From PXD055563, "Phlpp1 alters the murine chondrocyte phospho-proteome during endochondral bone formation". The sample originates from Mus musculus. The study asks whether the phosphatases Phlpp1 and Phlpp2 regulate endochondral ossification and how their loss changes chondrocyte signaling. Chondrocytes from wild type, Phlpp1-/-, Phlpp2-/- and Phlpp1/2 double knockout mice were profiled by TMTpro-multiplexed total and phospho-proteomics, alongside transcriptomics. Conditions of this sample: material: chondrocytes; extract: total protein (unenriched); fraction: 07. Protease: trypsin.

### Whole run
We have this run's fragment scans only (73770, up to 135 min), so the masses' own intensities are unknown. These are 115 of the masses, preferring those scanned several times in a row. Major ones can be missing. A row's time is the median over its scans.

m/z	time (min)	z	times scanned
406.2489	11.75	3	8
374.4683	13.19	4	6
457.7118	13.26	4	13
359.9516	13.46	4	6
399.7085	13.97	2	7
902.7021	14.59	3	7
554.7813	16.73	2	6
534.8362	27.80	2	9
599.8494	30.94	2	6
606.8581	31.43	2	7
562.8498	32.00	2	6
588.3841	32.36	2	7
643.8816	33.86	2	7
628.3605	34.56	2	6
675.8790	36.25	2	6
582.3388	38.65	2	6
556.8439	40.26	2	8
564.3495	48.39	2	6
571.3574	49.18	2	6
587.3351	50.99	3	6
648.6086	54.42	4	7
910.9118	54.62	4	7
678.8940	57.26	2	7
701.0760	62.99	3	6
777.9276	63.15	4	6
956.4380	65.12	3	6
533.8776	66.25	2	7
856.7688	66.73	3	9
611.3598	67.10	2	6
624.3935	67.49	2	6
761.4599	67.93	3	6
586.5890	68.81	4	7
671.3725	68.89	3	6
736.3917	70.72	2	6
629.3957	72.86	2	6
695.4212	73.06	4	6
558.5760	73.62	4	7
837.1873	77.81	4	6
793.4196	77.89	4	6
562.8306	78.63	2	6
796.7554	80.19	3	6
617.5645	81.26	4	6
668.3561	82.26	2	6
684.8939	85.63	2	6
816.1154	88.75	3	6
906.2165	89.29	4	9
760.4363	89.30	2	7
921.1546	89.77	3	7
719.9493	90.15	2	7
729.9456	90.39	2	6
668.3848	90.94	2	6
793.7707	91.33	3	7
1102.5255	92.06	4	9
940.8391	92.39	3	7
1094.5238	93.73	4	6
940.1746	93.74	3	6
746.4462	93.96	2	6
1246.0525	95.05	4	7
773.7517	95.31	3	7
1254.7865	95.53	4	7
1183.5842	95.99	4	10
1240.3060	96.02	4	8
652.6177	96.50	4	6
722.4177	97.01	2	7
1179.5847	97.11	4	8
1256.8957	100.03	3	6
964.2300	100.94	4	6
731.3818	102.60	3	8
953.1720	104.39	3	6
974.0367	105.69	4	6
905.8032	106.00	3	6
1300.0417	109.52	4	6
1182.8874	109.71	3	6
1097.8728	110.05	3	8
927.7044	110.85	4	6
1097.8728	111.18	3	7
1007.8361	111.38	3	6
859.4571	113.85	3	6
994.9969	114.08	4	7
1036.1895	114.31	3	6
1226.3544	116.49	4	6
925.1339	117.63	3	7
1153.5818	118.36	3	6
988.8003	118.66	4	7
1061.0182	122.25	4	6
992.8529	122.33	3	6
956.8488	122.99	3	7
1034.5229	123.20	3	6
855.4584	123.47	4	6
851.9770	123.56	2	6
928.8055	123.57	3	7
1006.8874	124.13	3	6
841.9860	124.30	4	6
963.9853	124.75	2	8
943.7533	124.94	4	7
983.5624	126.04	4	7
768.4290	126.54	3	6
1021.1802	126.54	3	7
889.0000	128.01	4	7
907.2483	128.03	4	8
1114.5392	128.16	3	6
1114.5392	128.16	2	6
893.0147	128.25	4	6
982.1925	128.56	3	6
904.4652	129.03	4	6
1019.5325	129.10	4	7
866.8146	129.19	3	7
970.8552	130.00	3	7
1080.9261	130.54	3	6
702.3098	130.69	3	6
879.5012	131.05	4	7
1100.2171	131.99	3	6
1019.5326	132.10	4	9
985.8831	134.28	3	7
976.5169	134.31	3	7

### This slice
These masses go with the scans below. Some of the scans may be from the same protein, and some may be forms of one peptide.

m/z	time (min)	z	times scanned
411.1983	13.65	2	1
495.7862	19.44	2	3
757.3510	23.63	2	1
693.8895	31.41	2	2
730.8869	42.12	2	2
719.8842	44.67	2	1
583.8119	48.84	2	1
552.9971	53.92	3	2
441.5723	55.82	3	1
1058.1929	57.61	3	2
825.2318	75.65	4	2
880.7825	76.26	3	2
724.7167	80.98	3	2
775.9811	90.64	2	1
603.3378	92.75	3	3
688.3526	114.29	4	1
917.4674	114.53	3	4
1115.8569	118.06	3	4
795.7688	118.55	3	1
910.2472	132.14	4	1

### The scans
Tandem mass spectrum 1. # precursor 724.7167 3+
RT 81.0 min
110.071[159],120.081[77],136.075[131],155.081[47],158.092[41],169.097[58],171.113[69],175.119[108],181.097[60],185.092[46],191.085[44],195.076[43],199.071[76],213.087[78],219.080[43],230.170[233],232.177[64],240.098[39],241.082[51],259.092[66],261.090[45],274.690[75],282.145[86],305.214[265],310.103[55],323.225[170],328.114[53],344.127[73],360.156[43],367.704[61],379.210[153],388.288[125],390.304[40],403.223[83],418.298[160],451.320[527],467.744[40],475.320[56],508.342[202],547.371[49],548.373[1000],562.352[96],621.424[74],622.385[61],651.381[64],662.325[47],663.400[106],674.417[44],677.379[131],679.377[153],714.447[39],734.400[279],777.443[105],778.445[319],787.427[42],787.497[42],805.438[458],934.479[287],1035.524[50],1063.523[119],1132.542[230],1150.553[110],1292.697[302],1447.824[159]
Possible identities:
  (+304.21)-LGSDGAEESMETLPK(+304.21), 0.99
Interpreted peaks: 548.373 -> y2, 451.320 -> y1, 805.438 -> b6, 934.479 -> b7, 734.400 -> b5, 305.214 -> intact tag, 1132.542 -> b9-H2O, 418.298 -> b1, 677.379 -> b4, 1063.523 -> b8, 1150.553 -> b9, 777.443 -> a6, 562.352 -> b3, 274.690 -> y2++, 259.092 -> int(EE), 475.320 -> b2, 241.082 -> int(EE-H2O), 1035.524 -> a8, 261.090 -> int(ME), 191.085 -> int(SM-CO), 219.080 -> int(SM), 787.427 -> b6-H2O, 390.304 -> a1

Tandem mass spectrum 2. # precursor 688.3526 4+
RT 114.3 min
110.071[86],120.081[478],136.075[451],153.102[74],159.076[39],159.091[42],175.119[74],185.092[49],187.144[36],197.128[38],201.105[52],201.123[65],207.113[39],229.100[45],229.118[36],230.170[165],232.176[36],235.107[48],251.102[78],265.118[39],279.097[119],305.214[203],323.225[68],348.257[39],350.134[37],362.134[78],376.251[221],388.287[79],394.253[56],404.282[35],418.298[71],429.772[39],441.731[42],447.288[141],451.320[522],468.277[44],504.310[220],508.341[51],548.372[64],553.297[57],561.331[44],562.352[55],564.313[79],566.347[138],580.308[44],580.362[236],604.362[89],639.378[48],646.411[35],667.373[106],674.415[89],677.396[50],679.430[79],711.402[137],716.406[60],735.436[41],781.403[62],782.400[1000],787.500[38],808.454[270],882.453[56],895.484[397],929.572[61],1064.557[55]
Possible identities:
  (+304.21)-AAGYDLFSAYDYTISPMEK(+304.21), 0.99
Interpreted peaks: 782.400 -> b5, 451.320 -> y1, 120.081 -> immonium F, 136.075 -> immonium Y, 895.484 -> b6, 808.454 -> y4, 580.362 -> y2, 376.251 -> b1, 504.310 -> b3, 305.214 -> intact tag, 447.288 -> b2, 711.402 -> y3, 279.097 -> int(YD), 667.373 -> b4, 251.102 -> int(YD-CO), 201.123 -> int(IS), 562.352 -> y2-H2O, 201.105 -> int(PM-CO), 185.092 -> int(SP), 235.107 -> int(FS), 639.378 -> a4, 229.100 -> int(PM), 207.113 -> int(FS-CO), 348.257 -> a1, 159.076 -> int(SA), 265.118 -> int(YT), 350.134 -> int(AYD), 229.118 -> int(DL)

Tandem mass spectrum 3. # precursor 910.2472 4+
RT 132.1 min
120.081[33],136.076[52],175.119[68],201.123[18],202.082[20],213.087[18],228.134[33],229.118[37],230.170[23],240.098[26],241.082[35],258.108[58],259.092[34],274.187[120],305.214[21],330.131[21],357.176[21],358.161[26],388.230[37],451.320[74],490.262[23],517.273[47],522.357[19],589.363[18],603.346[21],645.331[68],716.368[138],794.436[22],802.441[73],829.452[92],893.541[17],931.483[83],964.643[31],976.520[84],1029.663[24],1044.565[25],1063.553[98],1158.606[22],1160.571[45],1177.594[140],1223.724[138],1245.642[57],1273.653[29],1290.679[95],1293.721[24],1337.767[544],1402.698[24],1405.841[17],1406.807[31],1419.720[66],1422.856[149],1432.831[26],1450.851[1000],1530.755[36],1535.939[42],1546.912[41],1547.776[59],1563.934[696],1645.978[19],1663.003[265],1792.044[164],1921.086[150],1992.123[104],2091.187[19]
Possible identities:
  (+304.21)-K(+304.21)LNSGDNLIVEEAVQELNSFLAQENVR, 0.99
Interpreted peaks: 1450.851 -> b8, 1563.934 -> b9, 1337.767 -> b7, 1663.003 -> b10, 1792.044 -> b11, 1921.086 -> b12, 1422.856 -> a8, 1177.594 -> y10, 1223.724 -> b6, 716.368 -> y6, 274.187 -> y2, 1992.123 -> b13, 1063.553 -> y9, 1290.679 -> y11, 829.452 -> y7, 976.520 -> y8, 645.331 -> y5, 175.119 -> y1, 1419.720 -> y12, 1547.776 -> y13, 258.108 -> int(QE), 517.273 -> y4, 1160.571 -> y10-NH3, 1535.939 -> a9, 1546.912 -> b9-NH3, 229.118 -> int(VE), 388.230 -> y3, 1530.755 -> y13-NH3, 241.082 -> int(EE-H2O), 259.092 -> int(EE), 120.081 -> immonium F, 228.134 -> int(LN), 964.643 -> b3, 1273.653 -> y11-NH3, 1432.831 -> b8-H2O, 358.161 -> int(VEE), 240.098 -> int(QE-H2O), 1402.698 -> y12-NH3, 357.176 -> int(VQE), 330.131 -> int(EEA), 305.214 -> intact tag, 202.082 -> int(NS), 2091.187 -> b14, 1645.978 -> b10-NH3, 201.123 -> int(VE-CO)

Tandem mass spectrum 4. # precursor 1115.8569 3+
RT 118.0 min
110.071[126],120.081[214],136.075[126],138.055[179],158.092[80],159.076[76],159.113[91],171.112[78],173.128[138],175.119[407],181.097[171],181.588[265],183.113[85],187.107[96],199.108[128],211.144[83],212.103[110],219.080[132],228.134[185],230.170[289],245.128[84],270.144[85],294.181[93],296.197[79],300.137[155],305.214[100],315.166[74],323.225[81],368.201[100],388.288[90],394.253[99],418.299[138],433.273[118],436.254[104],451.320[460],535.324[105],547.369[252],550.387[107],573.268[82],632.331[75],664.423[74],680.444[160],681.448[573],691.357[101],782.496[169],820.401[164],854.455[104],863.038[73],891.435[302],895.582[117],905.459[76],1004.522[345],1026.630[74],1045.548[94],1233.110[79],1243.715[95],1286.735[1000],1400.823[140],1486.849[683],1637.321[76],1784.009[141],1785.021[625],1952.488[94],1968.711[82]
Possible identities:
  (+304.21)-QEEEALLSEMDVTGQAFEDMQEQNIR selected as M+1, 0.60
Interpreted peaks: 175.119 -> y1, 1004.522 -> b6, 891.435 -> b5, 120.081 -> immonium F, 820.401 -> b4, 433.273 -> b1, 691.357 -> b3, 305.214 -> intact tag, 158.092 -> y1-NH3

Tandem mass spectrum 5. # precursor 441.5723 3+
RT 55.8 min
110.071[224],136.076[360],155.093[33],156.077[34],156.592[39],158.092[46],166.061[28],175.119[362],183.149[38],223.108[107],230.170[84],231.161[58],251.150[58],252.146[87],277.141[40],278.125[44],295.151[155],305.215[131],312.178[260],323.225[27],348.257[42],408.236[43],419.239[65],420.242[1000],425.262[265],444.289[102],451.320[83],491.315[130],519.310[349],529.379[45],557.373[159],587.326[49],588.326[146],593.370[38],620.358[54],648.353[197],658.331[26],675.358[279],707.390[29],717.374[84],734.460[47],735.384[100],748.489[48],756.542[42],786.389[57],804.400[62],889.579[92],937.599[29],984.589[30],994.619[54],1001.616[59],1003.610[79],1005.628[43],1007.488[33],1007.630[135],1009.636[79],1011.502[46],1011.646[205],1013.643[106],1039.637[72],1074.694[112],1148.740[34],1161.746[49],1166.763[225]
Possible identities:
  (+304.21)-DVESYIHR, 0.99
Interpreted peaks: 420.242 -> b1, 175.119 -> y1, 136.076 -> immonium Y, 519.310 -> b2, 675.358 -> y5, 425.262 -> y3, 312.178 -> y2, 110.071 -> immonium H, 648.353 -> b3, 295.151 -> y2-NH3, 588.326 -> y4, 305.215 -> intact tag, 491.315 -> a2, 735.384 -> b4, 717.374 -> b4-H2O, 804.400 -> y6, 251.150 -> int(IH), 786.389 -> y6-H2O, 620.358 -> a3, 158.092 -> y1-NH3, 408.236 -> y3-NH3, 156.592 -> y2++, 707.390 -> a4, 658.331 -> y5-NH3

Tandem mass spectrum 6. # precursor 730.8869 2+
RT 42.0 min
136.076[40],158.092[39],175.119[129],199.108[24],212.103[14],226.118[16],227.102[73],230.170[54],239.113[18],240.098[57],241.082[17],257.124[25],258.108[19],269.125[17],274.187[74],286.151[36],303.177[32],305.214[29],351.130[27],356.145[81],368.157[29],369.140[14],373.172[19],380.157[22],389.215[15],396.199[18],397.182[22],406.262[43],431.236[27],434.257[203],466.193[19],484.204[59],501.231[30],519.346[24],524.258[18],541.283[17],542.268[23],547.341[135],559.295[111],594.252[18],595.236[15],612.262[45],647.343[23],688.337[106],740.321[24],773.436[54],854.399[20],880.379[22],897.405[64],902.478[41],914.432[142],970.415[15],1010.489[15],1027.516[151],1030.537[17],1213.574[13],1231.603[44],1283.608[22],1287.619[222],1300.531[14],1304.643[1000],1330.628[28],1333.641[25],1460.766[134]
Possible identities:
  (+304.21)-ELPEEQQQR, 0.99
Interpreted peaks: 434.257 -> b1, 1027.516 -> y8, 914.432 -> y7, 547.341 -> b2, 1460.766 -> p, 175.119 -> y1, 559.295 -> y4, 688.337 -> y5, 356.145 -> int(PEE), 897.405 -> y7-NH3, 484.204 -> int(PEEQ), 773.436 -> b4, 612.262 -> int(PEEQQ), 406.262 -> a1, 902.478 -> b5, 158.092 -> y1-NH3, 286.151 -> y2-NH3, 303.177 -> y2, 305.214 -> intact tag, 431.236 -> y3, 740.321 -> int(PEEQQQ), 519.346 -> a2, 542.268 -> y4-NH3, 1030.537 -> b6, 541.283 -> y4-H2O, 1010.489 -> y8-NH3

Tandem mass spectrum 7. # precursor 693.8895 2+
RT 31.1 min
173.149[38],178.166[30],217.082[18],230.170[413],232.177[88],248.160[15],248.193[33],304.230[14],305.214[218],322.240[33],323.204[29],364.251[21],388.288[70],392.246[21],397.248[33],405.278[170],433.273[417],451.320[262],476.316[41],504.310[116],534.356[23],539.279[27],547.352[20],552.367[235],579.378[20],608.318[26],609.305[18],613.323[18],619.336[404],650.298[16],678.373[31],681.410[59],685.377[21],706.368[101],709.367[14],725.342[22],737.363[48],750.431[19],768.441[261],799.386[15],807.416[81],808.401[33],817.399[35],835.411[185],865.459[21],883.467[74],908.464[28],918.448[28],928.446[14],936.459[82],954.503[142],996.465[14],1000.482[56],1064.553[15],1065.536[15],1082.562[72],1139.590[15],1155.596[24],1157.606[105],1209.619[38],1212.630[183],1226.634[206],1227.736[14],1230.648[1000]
Possible identities:
  (+304.21)-QADSETK(+304.21), 0.99
Interpreted peaks: 433.273 -> b1, 619.336 -> b3, 451.320 -> y1, 768.441 -> y4, 552.367 -> y2, 305.214 -> intact tag, 835.411 -> b5, 405.278 -> a1, 954.503 -> y6, 504.310 -> b2, 706.368 -> b4, 936.459 -> b6, 807.416 -> a5, 883.467 -> y5, 681.410 -> y3, 476.316 -> a2, 817.399 -> b5-H2O, 678.373 -> a4, 918.448 -> b6-H2O, 908.464 -> a6, 534.356 -> y2-H2O, 865.459 -> y5-H2O, 685.377 -> p-NH3++, 750.431 -> y4-H2O, 217.082 -> int(SE)

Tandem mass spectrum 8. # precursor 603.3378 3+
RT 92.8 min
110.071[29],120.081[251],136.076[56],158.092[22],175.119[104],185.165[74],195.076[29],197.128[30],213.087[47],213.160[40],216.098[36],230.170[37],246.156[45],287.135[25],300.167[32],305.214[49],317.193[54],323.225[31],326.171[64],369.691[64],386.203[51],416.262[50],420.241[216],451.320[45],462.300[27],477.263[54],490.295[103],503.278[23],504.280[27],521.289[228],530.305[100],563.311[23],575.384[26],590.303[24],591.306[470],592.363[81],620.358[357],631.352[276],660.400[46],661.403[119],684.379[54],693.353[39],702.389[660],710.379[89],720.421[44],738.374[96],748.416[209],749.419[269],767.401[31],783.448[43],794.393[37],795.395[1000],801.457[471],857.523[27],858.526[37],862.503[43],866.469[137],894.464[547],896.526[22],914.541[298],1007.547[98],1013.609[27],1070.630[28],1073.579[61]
Possible identities:
  (+304.21)-N(+0.98)GNFGVLVATNVAAR, 0.99
Interpreted peaks: 795.395 -> b5, 702.389 -> y7, 894.464 -> b6, 801.457 -> y8, 591.306 -> b3, 914.541 -> y9, 631.352 -> y6, 120.081 -> immonium F, 420.241 -> b1, 866.469 -> a6, 175.119 -> y1, 530.305 -> y5, 1007.547 -> b7, 738.374 -> b4, 710.379 -> a4, 185.165 -> int(VL-CO), 684.379 -> y7-H2O, 317.193 -> y3, 477.263 -> b2, 386.203 -> int(VATN), 416.262 -> y4, 305.214 -> intact tag, 246.156 -> y2, 783.448 -> y8-H2O, 213.160 -> int(VL), 216.098 -> int(TN), 300.167 -> y3-NH3, 767.401 -> a5, 1070.630 -> y11, 1013.609 -> y10, 287.135 -> int(ATN), 563.311 -> a3, 896.526 -> y9-H2O, 158.092 -> y1-NH3

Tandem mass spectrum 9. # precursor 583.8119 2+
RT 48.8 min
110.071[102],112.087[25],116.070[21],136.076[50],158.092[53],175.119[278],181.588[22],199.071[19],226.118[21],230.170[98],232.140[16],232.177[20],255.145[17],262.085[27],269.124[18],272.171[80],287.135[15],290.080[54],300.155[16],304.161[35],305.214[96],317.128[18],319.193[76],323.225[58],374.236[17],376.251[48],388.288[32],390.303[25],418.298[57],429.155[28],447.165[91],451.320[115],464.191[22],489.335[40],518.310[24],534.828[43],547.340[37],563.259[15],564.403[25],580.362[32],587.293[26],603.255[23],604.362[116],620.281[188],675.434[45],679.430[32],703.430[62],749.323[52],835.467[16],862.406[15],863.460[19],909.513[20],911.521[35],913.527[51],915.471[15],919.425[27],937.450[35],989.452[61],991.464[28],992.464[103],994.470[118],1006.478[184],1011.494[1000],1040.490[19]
Possible identities:
  (+304.21)-LEGVC(+57.02)ER, 0.99
Interpreted peaks: 175.119 -> y1, 620.281 -> y5, 604.362 -> b3, 305.214 -> intact tag, 447.165 -> y3-NH3, 703.430 -> b4, 418.298 -> b1, 158.092 -> y1-NH3, 749.323 -> y6, 675.434 -> a4, 547.340 -> b2, 304.161 -> y2, 390.303 -> a1, 112.087 -> immonium R-NH3, 603.255 -> y5-NH3, 464.191 -> y3, 863.460 -> b5, 317.128 -> int(GVC(+57.02)), 835.467 -> a5, 287.135 -> y2-NH3, 563.259 -> y4

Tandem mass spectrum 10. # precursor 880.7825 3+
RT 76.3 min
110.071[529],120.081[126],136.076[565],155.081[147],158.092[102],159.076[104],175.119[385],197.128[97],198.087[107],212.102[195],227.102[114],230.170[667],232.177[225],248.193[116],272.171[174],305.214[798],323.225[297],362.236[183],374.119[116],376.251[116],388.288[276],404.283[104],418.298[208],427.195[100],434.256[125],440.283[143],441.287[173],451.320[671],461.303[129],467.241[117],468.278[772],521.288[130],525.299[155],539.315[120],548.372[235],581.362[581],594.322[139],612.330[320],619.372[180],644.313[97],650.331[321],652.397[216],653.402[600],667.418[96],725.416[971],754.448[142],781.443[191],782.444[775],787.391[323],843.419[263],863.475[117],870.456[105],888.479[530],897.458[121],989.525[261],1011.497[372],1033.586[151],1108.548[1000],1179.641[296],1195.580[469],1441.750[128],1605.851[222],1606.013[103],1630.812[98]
Possible identities:
  (+304.21)-GYSLYTGGTGALSPGGPQAQNSPR, 0.99
Interpreted peaks: 1108.548 -> y11, 725.416 -> b4, 305.214 -> intact tag, 136.076 -> immonium Y, 888.479 -> b5, 1195.580 -> y12, 175.119 -> y1, 1011.497 -> y10, 612.330 -> b3, 989.525 -> b6, 212.102 -> int(PGG), 362.236 -> b1, 272.171 -> y2, 525.299 -> b2, 594.322 -> b3-H2O, 897.458 -> y8, 158.092 -> y1-NH3, 427.195 -> int(QNSP)

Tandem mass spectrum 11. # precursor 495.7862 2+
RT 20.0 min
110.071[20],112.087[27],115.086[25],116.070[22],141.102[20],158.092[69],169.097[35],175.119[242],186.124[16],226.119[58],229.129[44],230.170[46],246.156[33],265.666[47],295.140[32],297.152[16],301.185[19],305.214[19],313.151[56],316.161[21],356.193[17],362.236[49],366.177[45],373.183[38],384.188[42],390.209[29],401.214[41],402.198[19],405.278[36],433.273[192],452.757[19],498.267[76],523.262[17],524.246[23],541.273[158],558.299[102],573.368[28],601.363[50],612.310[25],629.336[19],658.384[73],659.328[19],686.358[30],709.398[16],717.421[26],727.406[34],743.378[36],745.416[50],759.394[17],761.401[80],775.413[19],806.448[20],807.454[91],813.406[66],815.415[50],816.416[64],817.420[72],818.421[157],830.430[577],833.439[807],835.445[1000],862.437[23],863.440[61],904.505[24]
Possible identities:
  (+304.21)-GAPAGSAR, 0.99
Interpreted peaks: 175.119 -> y1, 433.273 -> b2, 541.273 -> y6-NH3, 558.299 -> y6, 658.384 -> b5, 158.092 -> y1-NH3, 226.119 -> int(PAG), 313.151 -> int(PAGS), 601.363 -> b4, 745.416 -> b6, 362.236 -> b1, 229.129 -> y2-NH3, 384.188 -> int(PAGSA), 373.183 -> y4-NH3, 405.278 -> a2, 727.406 -> b6-H2O, 246.156 -> y2, 390.209 -> y4, 573.368 -> a4, 112.087 -> immonium R-NH3, 717.421 -> a6, 612.310 -> y7-NH3, 316.161 -> y3-NH3, 629.336 -> y7, 305.214 -> intact tag

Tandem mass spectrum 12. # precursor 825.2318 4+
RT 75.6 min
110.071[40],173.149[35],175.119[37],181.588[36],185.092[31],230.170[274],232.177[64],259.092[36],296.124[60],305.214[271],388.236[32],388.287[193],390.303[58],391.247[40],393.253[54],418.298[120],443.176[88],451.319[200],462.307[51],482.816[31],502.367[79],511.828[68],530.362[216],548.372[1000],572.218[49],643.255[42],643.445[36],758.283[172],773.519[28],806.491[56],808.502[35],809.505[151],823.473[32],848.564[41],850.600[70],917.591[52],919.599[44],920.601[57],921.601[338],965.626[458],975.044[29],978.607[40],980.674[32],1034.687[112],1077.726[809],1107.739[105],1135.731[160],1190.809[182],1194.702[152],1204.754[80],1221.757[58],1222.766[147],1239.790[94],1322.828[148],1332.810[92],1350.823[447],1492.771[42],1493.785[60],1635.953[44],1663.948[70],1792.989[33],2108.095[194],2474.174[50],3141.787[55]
Possible identities:
  (+304.21)-LK(+304.21)N(+0.98)GLSQPSEEEADIPK(+304.21)PK(+304.21), 0.98
Interpreted peaks: 548.372 -> y2, 1077.726 -> y4, 965.626 -> b3, 1350.823 -> b7, 305.214 -> intact tag, 530.362 -> y2-H2O, 451.319 -> y1, 2108.095 -> b14, 1190.809 -> y5, 1135.731 -> b5, 1322.828 -> a7, 1222.766 -> b6, 418.298 -> b1, 1107.739 -> a5, 1332.810 -> b7-H2O, 443.176 -> int(PSEE), 1204.754 -> b6-H2O, 1663.948 -> b10, 850.600 -> b2, 511.828 -> b4++, 390.303 -> a1, 572.218 -> int(PSEEE), 1635.953 -> a10, 643.255 -> int(PSEEEA), 259.092 -> int(EE), 643.445 -> int(IPK(+304.21)), 1792.989 -> b11, 980.674 -> y3, 823.473 -> b10-H2O++, 185.092 -> int(PS)

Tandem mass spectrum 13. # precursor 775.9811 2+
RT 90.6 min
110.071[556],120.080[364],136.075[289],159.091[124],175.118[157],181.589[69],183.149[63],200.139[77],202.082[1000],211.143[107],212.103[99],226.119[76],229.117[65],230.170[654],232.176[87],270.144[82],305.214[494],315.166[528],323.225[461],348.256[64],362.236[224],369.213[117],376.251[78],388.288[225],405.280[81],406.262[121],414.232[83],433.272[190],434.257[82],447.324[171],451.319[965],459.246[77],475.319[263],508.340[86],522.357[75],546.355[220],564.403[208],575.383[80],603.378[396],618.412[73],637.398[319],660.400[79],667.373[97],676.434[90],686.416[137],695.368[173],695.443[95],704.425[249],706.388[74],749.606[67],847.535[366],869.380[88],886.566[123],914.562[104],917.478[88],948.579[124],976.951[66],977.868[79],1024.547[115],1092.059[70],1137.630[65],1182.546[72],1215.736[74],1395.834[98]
Possible identities:
  (+304.21)-GLQTPIWK(+304.21), 0.99
Interpreted peaks: 451.319 -> y1, 305.214 -> intact tag, 603.378 -> b3, 847.535 -> y4, 637.398 -> y2, 475.319 -> b2, 704.425 -> b4, 362.236 -> b1, 447.324 -> a2, 686.416 -> b4-H2O, 159.091 -> immonium W, 948.579 -> y5, 886.566 -> a6, 914.562 -> b6, 676.434 -> a4, 575.383 -> a3

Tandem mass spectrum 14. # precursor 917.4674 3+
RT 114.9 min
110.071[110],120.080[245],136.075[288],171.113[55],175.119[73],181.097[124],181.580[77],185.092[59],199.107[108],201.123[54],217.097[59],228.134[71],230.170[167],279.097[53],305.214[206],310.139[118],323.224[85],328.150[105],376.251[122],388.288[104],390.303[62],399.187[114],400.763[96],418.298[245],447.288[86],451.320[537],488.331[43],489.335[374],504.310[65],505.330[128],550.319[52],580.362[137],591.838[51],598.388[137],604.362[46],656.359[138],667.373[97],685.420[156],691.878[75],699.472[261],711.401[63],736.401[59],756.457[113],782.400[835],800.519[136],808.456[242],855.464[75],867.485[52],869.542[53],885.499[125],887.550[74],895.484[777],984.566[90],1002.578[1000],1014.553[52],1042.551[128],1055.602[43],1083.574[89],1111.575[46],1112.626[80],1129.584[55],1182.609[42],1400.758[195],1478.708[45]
Same neutral mass as scan 2, at another charge. Recurring here: scan 2's b3, b4, b5, b6, y1, y2, y3 and y4.
Possible identities:
  (+304.21)-AAGYDLFSAYDYTISPMEK(+304.21), 0.99
Interpreted peaks: 782.400 -> b5, 895.484 -> b6, 451.320 -> y1, 136.075 -> immonium Y, 120.080 -> immonium F, 808.456 -> y4, 305.214 -> intact tag, 580.362 -> y2, 1042.551 -> b7, 376.251 -> b1, 667.373 -> b4, 447.288 -> b2, 504.310 -> b3, 711.401 -> y3, 1129.584 -> b8, 1014.553 -> a7, 867.485 -> a6, 1111.575 -> b8-H2O, 1478.708 -> b11, 1182.609 -> b9-H2O

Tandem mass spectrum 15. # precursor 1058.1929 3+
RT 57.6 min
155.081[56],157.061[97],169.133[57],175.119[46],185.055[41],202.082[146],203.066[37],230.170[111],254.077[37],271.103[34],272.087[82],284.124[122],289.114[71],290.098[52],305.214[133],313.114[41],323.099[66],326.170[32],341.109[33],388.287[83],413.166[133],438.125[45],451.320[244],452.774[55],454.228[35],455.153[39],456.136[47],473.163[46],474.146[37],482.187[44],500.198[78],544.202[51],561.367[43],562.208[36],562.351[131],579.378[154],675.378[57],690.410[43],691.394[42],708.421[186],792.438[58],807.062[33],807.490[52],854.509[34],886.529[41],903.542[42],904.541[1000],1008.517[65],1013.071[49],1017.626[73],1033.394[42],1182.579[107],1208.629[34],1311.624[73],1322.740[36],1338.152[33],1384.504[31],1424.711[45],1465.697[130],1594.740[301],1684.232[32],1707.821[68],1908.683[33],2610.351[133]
Possible identities:
  SNSSDAPGEESSSETEK(+304.21)EIPVEQK(+304.21), 0.90
Interpreted peaks: 904.541 -> y5, 451.320 -> y1, 708.421 -> y3, 579.378 -> y2, 202.082 -> b2, 413.166 -> int(PGEE), 305.214 -> intact tag, 562.351 -> y2-NH3, 284.124 -> int(DAP), 272.087 -> b3-NH3, 500.198 -> int(PGEES), 1017.626 -> y6, 289.114 -> b3, 792.438 -> int(ETEK(+304.21)), 155.081 -> int(PG), 452.774 -> y5++, 290.098 -> int(SSD), 807.490 -> y4, 544.202 -> b6-H2O, 1013.071 -> y12++, 473.163 -> b5-H2O, 690.410 -> y3-H2O, 561.367 -> y2-H2O, 691.394 -> y3-NH3, 185.055 -> b2-NH3, 886.529 -> y5-H2O, 474.146 -> b5-NH3, 203.066 -> int(SD), 562.208 -> b6, 454.228 -> int(PVEQ), 854.509 -> y9++, 271.103 -> b3-H2O, 326.170 -> int(PVE)

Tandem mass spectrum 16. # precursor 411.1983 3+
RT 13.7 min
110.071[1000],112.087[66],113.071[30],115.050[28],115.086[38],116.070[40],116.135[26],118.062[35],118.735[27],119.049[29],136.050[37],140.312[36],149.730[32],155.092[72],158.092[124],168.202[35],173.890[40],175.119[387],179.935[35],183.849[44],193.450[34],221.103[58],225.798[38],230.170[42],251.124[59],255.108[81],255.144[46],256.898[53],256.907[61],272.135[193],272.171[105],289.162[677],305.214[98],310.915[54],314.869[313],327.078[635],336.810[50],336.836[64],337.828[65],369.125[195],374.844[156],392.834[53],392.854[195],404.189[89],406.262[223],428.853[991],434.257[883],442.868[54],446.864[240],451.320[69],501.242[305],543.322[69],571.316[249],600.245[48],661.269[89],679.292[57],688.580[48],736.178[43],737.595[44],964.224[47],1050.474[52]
Possible identities:
  (+304.21)-EHC(+57.02)PDNR, 0.99
Interpreted peaks: 110.071 -> immonium H, 434.257 -> b1, 289.162 -> y2, 175.119 -> y1, 501.242 -> y4, 571.316 -> b2, 406.262 -> a1, 272.135 -> y2-NH3, 158.092 -> y1-NH3, 305.214 -> intact tag, 404.189 -> y3, 661.269 -> y5, 543.322 -> a2, 112.087 -> immonium R-NH3, 251.124 -> y4++

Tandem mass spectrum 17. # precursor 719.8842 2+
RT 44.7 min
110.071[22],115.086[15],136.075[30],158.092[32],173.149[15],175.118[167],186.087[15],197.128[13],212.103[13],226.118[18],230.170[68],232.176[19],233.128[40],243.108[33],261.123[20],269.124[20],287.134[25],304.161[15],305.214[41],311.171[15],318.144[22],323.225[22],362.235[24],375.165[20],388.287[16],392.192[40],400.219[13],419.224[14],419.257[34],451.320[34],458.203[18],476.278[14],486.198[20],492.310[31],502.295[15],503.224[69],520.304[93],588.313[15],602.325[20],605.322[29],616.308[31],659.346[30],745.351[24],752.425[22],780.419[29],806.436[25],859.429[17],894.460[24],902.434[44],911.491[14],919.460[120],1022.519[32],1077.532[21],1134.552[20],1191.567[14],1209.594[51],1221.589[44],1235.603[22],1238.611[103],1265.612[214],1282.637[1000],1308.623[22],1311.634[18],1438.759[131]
Possible identities:
  (+304.21)-GGTPYGGQIER, 0.99
Interpreted peaks: 175.118 -> y1, 1438.759 -> p, 919.460 -> y8, 520.304 -> b3, 503.224 -> int(PYGGQ), 902.434 -> y8-NH3, 305.214 -> intact tag, 419.257 -> b2, 243.108 -> int(GGQ), 1022.519 -> b8, 158.092 -> y1-NH3, 492.310 -> a3, 616.308 -> int(PYGGQI), 136.075 -> immonium Y, 659.346 -> y6, 780.419 -> b5, 287.134 -> y2-NH3, 894.460 -> b7, 362.235 -> b1, 318.144 -> int(PYG), 752.425 -> a5, 1077.532 -> y10, 602.325 -> y5, 375.165 -> int(PYGG), 502.295 -> b3-H2O, 304.161 -> y2, 400.219 -> y3-NH3

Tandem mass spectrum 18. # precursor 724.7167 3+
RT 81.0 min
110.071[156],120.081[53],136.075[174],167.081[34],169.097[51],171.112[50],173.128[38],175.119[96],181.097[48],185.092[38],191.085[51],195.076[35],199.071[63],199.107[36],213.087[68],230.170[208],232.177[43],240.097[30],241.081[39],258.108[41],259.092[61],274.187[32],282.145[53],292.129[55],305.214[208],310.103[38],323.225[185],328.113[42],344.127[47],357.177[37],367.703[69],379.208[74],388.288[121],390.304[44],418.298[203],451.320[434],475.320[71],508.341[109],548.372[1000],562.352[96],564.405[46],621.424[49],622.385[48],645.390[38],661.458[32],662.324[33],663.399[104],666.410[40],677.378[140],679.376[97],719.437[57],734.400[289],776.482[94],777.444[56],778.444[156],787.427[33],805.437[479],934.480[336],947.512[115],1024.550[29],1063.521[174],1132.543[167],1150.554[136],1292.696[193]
The same precursor as scan 1 and at about the same time. Shared peaks include scan 1's b4, b5, b6, b7, b8, b9, y1 and y2.
Possible identities:
  (+304.21)-LGSDGAEESMETLPK(+304.21), 0.99
Interpreted peaks: 548.372 -> y2, 805.437 -> b6, 451.320 -> y1, 934.480 -> b7, 734.400 -> b5, 305.214 -> intact tag, 418.298 -> b1, 1063.521 -> b8, 1132.543 -> b9-H2O, 677.378 -> b4, 1150.554 -> b9, 562.352 -> b3, 475.320 -> b2, 259.092 -> int(EE), 777.444 -> a6, 390.304 -> a1, 258.108 -> int(GAE), 241.081 -> int(EE-H2O), 787.427 -> b6-H2O, 661.458 -> y3, 240.097 -> int(GAE-H2O)

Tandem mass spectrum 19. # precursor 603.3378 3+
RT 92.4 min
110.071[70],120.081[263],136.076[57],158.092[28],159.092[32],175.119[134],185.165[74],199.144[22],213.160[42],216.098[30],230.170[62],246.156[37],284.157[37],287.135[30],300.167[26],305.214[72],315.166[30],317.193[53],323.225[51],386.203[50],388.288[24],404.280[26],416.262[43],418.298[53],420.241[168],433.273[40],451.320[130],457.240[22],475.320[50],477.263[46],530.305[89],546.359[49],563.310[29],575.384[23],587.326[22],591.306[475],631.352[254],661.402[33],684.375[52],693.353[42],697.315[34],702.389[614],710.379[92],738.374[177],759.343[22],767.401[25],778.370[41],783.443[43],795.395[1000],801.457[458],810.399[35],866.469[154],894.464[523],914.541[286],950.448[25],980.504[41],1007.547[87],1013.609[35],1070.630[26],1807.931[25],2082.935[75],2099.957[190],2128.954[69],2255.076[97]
The same precursor as scan 8 and at about the same time. Recurring here: scan 8's y4, y5, y6, y7, y8, y9, y10 and y11.
Possible identities:
  (+304.21)-N(+0.98)GNFGVLVATNVAAR, 0.99
Interpreted peaks: 795.395 -> b5, 702.389 -> y7, 894.464 -> b6, 591.306 -> b3, 801.457 -> y8, 914.541 -> y9, 120.081 -> immonium F, 631.352 -> y6, 738.374 -> b4, 420.241 -> b1, 866.469 -> a6, 175.119 -> y1, 710.379 -> a4, 530.305 -> y5, 1007.547 -> b7, 185.165 -> int(VL-CO), 305.214 -> intact tag, 317.193 -> y3, 684.375 -> y7-H2O, 386.203 -> int(VATN), 477.263 -> b2, 783.443 -> y8-H2O, 416.262 -> y4, 213.160 -> int(VL), 778.370 -> b5-NH3, 246.156 -> y2, 1013.609 -> y10, 216.098 -> int(TN), 287.135 -> int(ATN), 315.166 -> int(TNV), 563.310 -> a3, 158.092 -> y1-NH3, 300.167 -> y3-NH3, 1070.630 -> y11, 767.401 -> a5

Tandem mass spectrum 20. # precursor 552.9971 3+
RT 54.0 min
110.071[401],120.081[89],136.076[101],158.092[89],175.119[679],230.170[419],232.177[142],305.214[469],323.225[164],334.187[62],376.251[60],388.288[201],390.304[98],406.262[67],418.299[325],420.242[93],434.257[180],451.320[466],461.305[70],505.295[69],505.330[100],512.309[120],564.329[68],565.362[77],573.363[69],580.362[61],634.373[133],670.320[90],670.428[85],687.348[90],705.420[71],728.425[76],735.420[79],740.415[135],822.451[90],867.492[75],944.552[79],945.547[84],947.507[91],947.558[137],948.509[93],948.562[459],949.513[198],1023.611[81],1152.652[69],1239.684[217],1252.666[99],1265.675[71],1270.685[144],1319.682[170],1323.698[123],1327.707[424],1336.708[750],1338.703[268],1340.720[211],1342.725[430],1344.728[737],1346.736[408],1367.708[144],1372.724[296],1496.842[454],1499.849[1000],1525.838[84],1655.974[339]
Possible identities:
  (+304.21)-LSETSIK(+304.21)DR, 0.99
Interpreted peaks: 175.119 -> y1, 305.214 -> intact tag, 418.299 -> b1, 1239.684 -> y8, 634.373 -> b3, 512.309 -> y6++, 505.330 -> b2, 390.304 -> a1, 822.451 -> b5, 158.092 -> y1-NH3, 1023.611 -> y6, 735.420 -> b4, 705.420 -> y3-NH3, 1152.652 -> y7

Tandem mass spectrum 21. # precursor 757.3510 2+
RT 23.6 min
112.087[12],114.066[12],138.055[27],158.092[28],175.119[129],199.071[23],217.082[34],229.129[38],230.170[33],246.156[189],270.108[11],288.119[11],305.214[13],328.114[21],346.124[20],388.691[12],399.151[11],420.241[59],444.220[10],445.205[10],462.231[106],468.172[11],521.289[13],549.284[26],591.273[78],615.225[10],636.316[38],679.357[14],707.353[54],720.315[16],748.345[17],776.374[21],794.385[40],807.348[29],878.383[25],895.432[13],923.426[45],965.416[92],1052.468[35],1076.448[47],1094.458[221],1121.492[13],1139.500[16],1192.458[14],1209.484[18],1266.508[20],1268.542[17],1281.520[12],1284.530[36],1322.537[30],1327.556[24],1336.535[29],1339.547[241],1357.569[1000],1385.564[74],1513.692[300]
Possible identities:
  (+304.21)-DESASEESEAR, 0.99
Interpreted peaks: 1513.692 -> p, 1094.458 -> y10, 246.156 -> y2, 175.119 -> y1, 462.231 -> y4, 965.416 -> y9, 591.273 -> y5, 420.241 -> b1, 707.353 -> b4, 1076.448 -> y10-H2O, 923.426 -> b6, 794.385 -> b5, 229.129 -> y2-NH3, 636.316 -> b3, 1052.468 -> b7, 217.082 -> int(ES), 807.348 -> y7, 158.092 -> y1-NH3, 549.284 -> b2, 878.383 -> y8, 199.071 -> int(ES-H2O), 328.114 -> int(SEE-H2O), 776.374 -> b5-H2O, 346.124 -> int(SEE), 1268.542 -> b9, 748.345 -> p-H2O++, 1139.500 -> b8, 720.315 -> y6, 679.357 -> a4, 895.432 -> a6, 521.289 -> a2, 305.214 -> intact tag, 1121.492 -> b8-H2O, 112.087 -> immonium R-NH3, 270.108 -> int(ESA-H2O), 288.119 -> int(ESA), 444.220 -> y4-H2O, 445.205 -> y4-NH3

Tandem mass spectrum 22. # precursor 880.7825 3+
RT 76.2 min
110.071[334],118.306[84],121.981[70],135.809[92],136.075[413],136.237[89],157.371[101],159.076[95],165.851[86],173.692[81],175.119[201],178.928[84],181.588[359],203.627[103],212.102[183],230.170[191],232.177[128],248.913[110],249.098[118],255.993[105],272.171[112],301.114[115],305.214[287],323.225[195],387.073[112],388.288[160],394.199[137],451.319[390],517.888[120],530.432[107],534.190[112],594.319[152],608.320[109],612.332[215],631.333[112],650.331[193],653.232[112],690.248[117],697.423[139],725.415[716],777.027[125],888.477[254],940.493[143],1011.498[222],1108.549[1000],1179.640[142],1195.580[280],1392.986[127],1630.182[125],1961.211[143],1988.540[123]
Same precursor as scan 10 and at about the same time. Recurring here: that scan's b3, b4, b5, y1, y2, y10, y11 and y12.
Possible identities:
  (+304.21)-GYSLYTGGTGALSPGGPQAQNSPR, 0.90
Interpreted peaks: 1108.549 -> y11, 725.415 -> b4, 136.075 -> immonium Y, 305.214 -> intact tag, 1195.580 -> y12, 888.477 -> b5, 1011.498 -> y10, 612.332 -> b3, 175.119 -> y1, 212.102 -> int(PGG), 594.319 -> b3-H2O, 697.423 -> a4, 272.171 -> y2

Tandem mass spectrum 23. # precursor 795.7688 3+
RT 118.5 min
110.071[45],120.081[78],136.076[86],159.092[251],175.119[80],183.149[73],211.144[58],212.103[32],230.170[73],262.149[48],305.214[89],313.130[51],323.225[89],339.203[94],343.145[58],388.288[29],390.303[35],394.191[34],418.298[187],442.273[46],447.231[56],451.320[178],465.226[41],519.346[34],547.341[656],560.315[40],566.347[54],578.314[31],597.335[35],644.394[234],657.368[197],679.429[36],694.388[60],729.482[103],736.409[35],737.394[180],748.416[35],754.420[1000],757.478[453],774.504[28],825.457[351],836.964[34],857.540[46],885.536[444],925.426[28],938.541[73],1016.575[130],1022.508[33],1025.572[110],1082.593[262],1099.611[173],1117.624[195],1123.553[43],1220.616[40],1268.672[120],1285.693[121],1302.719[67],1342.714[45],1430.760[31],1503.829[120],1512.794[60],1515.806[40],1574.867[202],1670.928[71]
Possible identities:
  (+304.21)-LEPLQMTWGSLAPPLGNTR, 0.99
Interpreted peaks: 754.420 -> y7, 547.341 -> b2, 757.478 -> b4, 885.536 -> b5, 825.457 -> y8, 1082.593 -> y11, 159.092 -> immonium W, 644.394 -> b3, 657.368 -> y6, 1117.624 -> b7, 418.298 -> b1, 737.394 -> y7-NH3, 1099.611 -> b7-H2O, 1016.575 -> b6, 1285.693 -> b8-H2O, 1268.672 -> y12, 1025.572 -> y10, 729.482 -> a4, 339.203 -> int(PLQ), 305.214 -> intact tag, 175.119 -> y1, 938.541 -> y9, 183.149 -> int(PL-CO), 211.144 -> int(PL), 447.231 -> y4, 857.540 -> a5, 1342.714 -> b9-H2O, 560.315 -> y5, 390.303 -> a1, 736.409 -> y7-H2O, 519.346 -> a2

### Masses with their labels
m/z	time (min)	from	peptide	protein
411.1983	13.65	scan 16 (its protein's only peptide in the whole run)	(+304.21)-EHC(+57.02)PDNR	Zfp449 (rests on one peptide)
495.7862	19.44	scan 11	(+304.21)-GAPAGSAR	Dut
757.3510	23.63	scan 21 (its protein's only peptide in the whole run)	(+304.21)-DESASEESEAR	Vasp (rests on one peptide)
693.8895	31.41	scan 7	(+304.21)-QADSETK(+304.21)	Ddx21
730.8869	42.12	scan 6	(+304.21)-ELPEEQQQR	Ppp6r1
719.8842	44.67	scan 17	(+304.21)-GGTPYGGQIER	Ddx21
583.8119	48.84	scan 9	(+304.21)-LEGVC(+57.02)ER	Emilin1
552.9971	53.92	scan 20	(+304.21)-LSETSIK(+304.21)DR	Lima1
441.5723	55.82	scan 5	(+304.21)-DVESYIHR	Ddx21 (or a close relative)
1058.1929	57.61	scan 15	SNSSDAPGEESSSETEK(+304.21)EIPVEQK(+304.21)	Ddx21
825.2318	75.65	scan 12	(+304.21)-LK(+304.21)N(+0.98)GLSQPSEEEADIPK(+304.21)PK(+304.21)	Ddx21
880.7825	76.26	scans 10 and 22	(+304.21)-GYSLYTGGTGALSPGGPQAQNSPR	Emilin1
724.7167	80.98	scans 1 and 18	(+304.21)-LGSDGAEESMETLPK(+304.21)	Ddx21
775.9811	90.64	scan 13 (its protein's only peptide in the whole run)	(+304.21)-GLQTPIWK(+304.21)	Fuom (rests on one peptide)
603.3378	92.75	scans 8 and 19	(+304.21)-N(+0.98)GNFGVLVATNVAAR	Ddx21
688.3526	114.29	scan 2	(+304.21)-AAGYDLFSAYDYTISPMEK(+304.21)	Dut (or a close relative)
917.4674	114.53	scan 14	(+304.21)-AAGYDLFSAYDYTISPMEK(+304.21)	Dut (or a close relative)
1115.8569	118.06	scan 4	(+304.21)-QEEEALLSEMDVTGQAFEDMQEQNIR selected as M+1 (uncertain)	Rnf20, if the peptide is right
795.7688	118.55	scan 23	(+304.21)-LEPLQMTWGSLAPPLGNTR	Ppp6r1
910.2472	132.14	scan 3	(+304.21)-K(+304.21)LNSGDNLIVEEAVQELNSFLAQENVR	Rnf20

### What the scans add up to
- Scans 1, 5, 7, 8, 12, 15, 17, 18 and 19: 7 peptides of Nucleolar RNA helicase 2 (Ddx21, Q9JIK5). These scans cover residues 11-25, 104-110, 147-165, 233-256, 366-376, 557-571 and 589-596 of its 851 residues. 1 of the peptides could also come from a close relative.
- Scans 2, 11 and 14: 2 peptides of Isoform 2 of Deoxyuridine 5'-triphosphate nucleotidohydrolase (Dut, Q9CQ43-2). These scans cover residues 35-42 and 81-99 of its 200 residues. 1 of the peptides could also come from a close relative.
- Scans 6 and 23: 2 peptides of Serine/threonine-protein phosphatase 6 regulatory subunit 1 (Ppp6r1, Q7TSI3). These scans cover residues 337-355 and 493-501 of its 856 residues.
- Scans 9, 10 and 22: 2 peptides of EMILIN-1 (Emilin1, Q99K41). These scans cover residues 28-51 and 731-737 of its 1017 residues.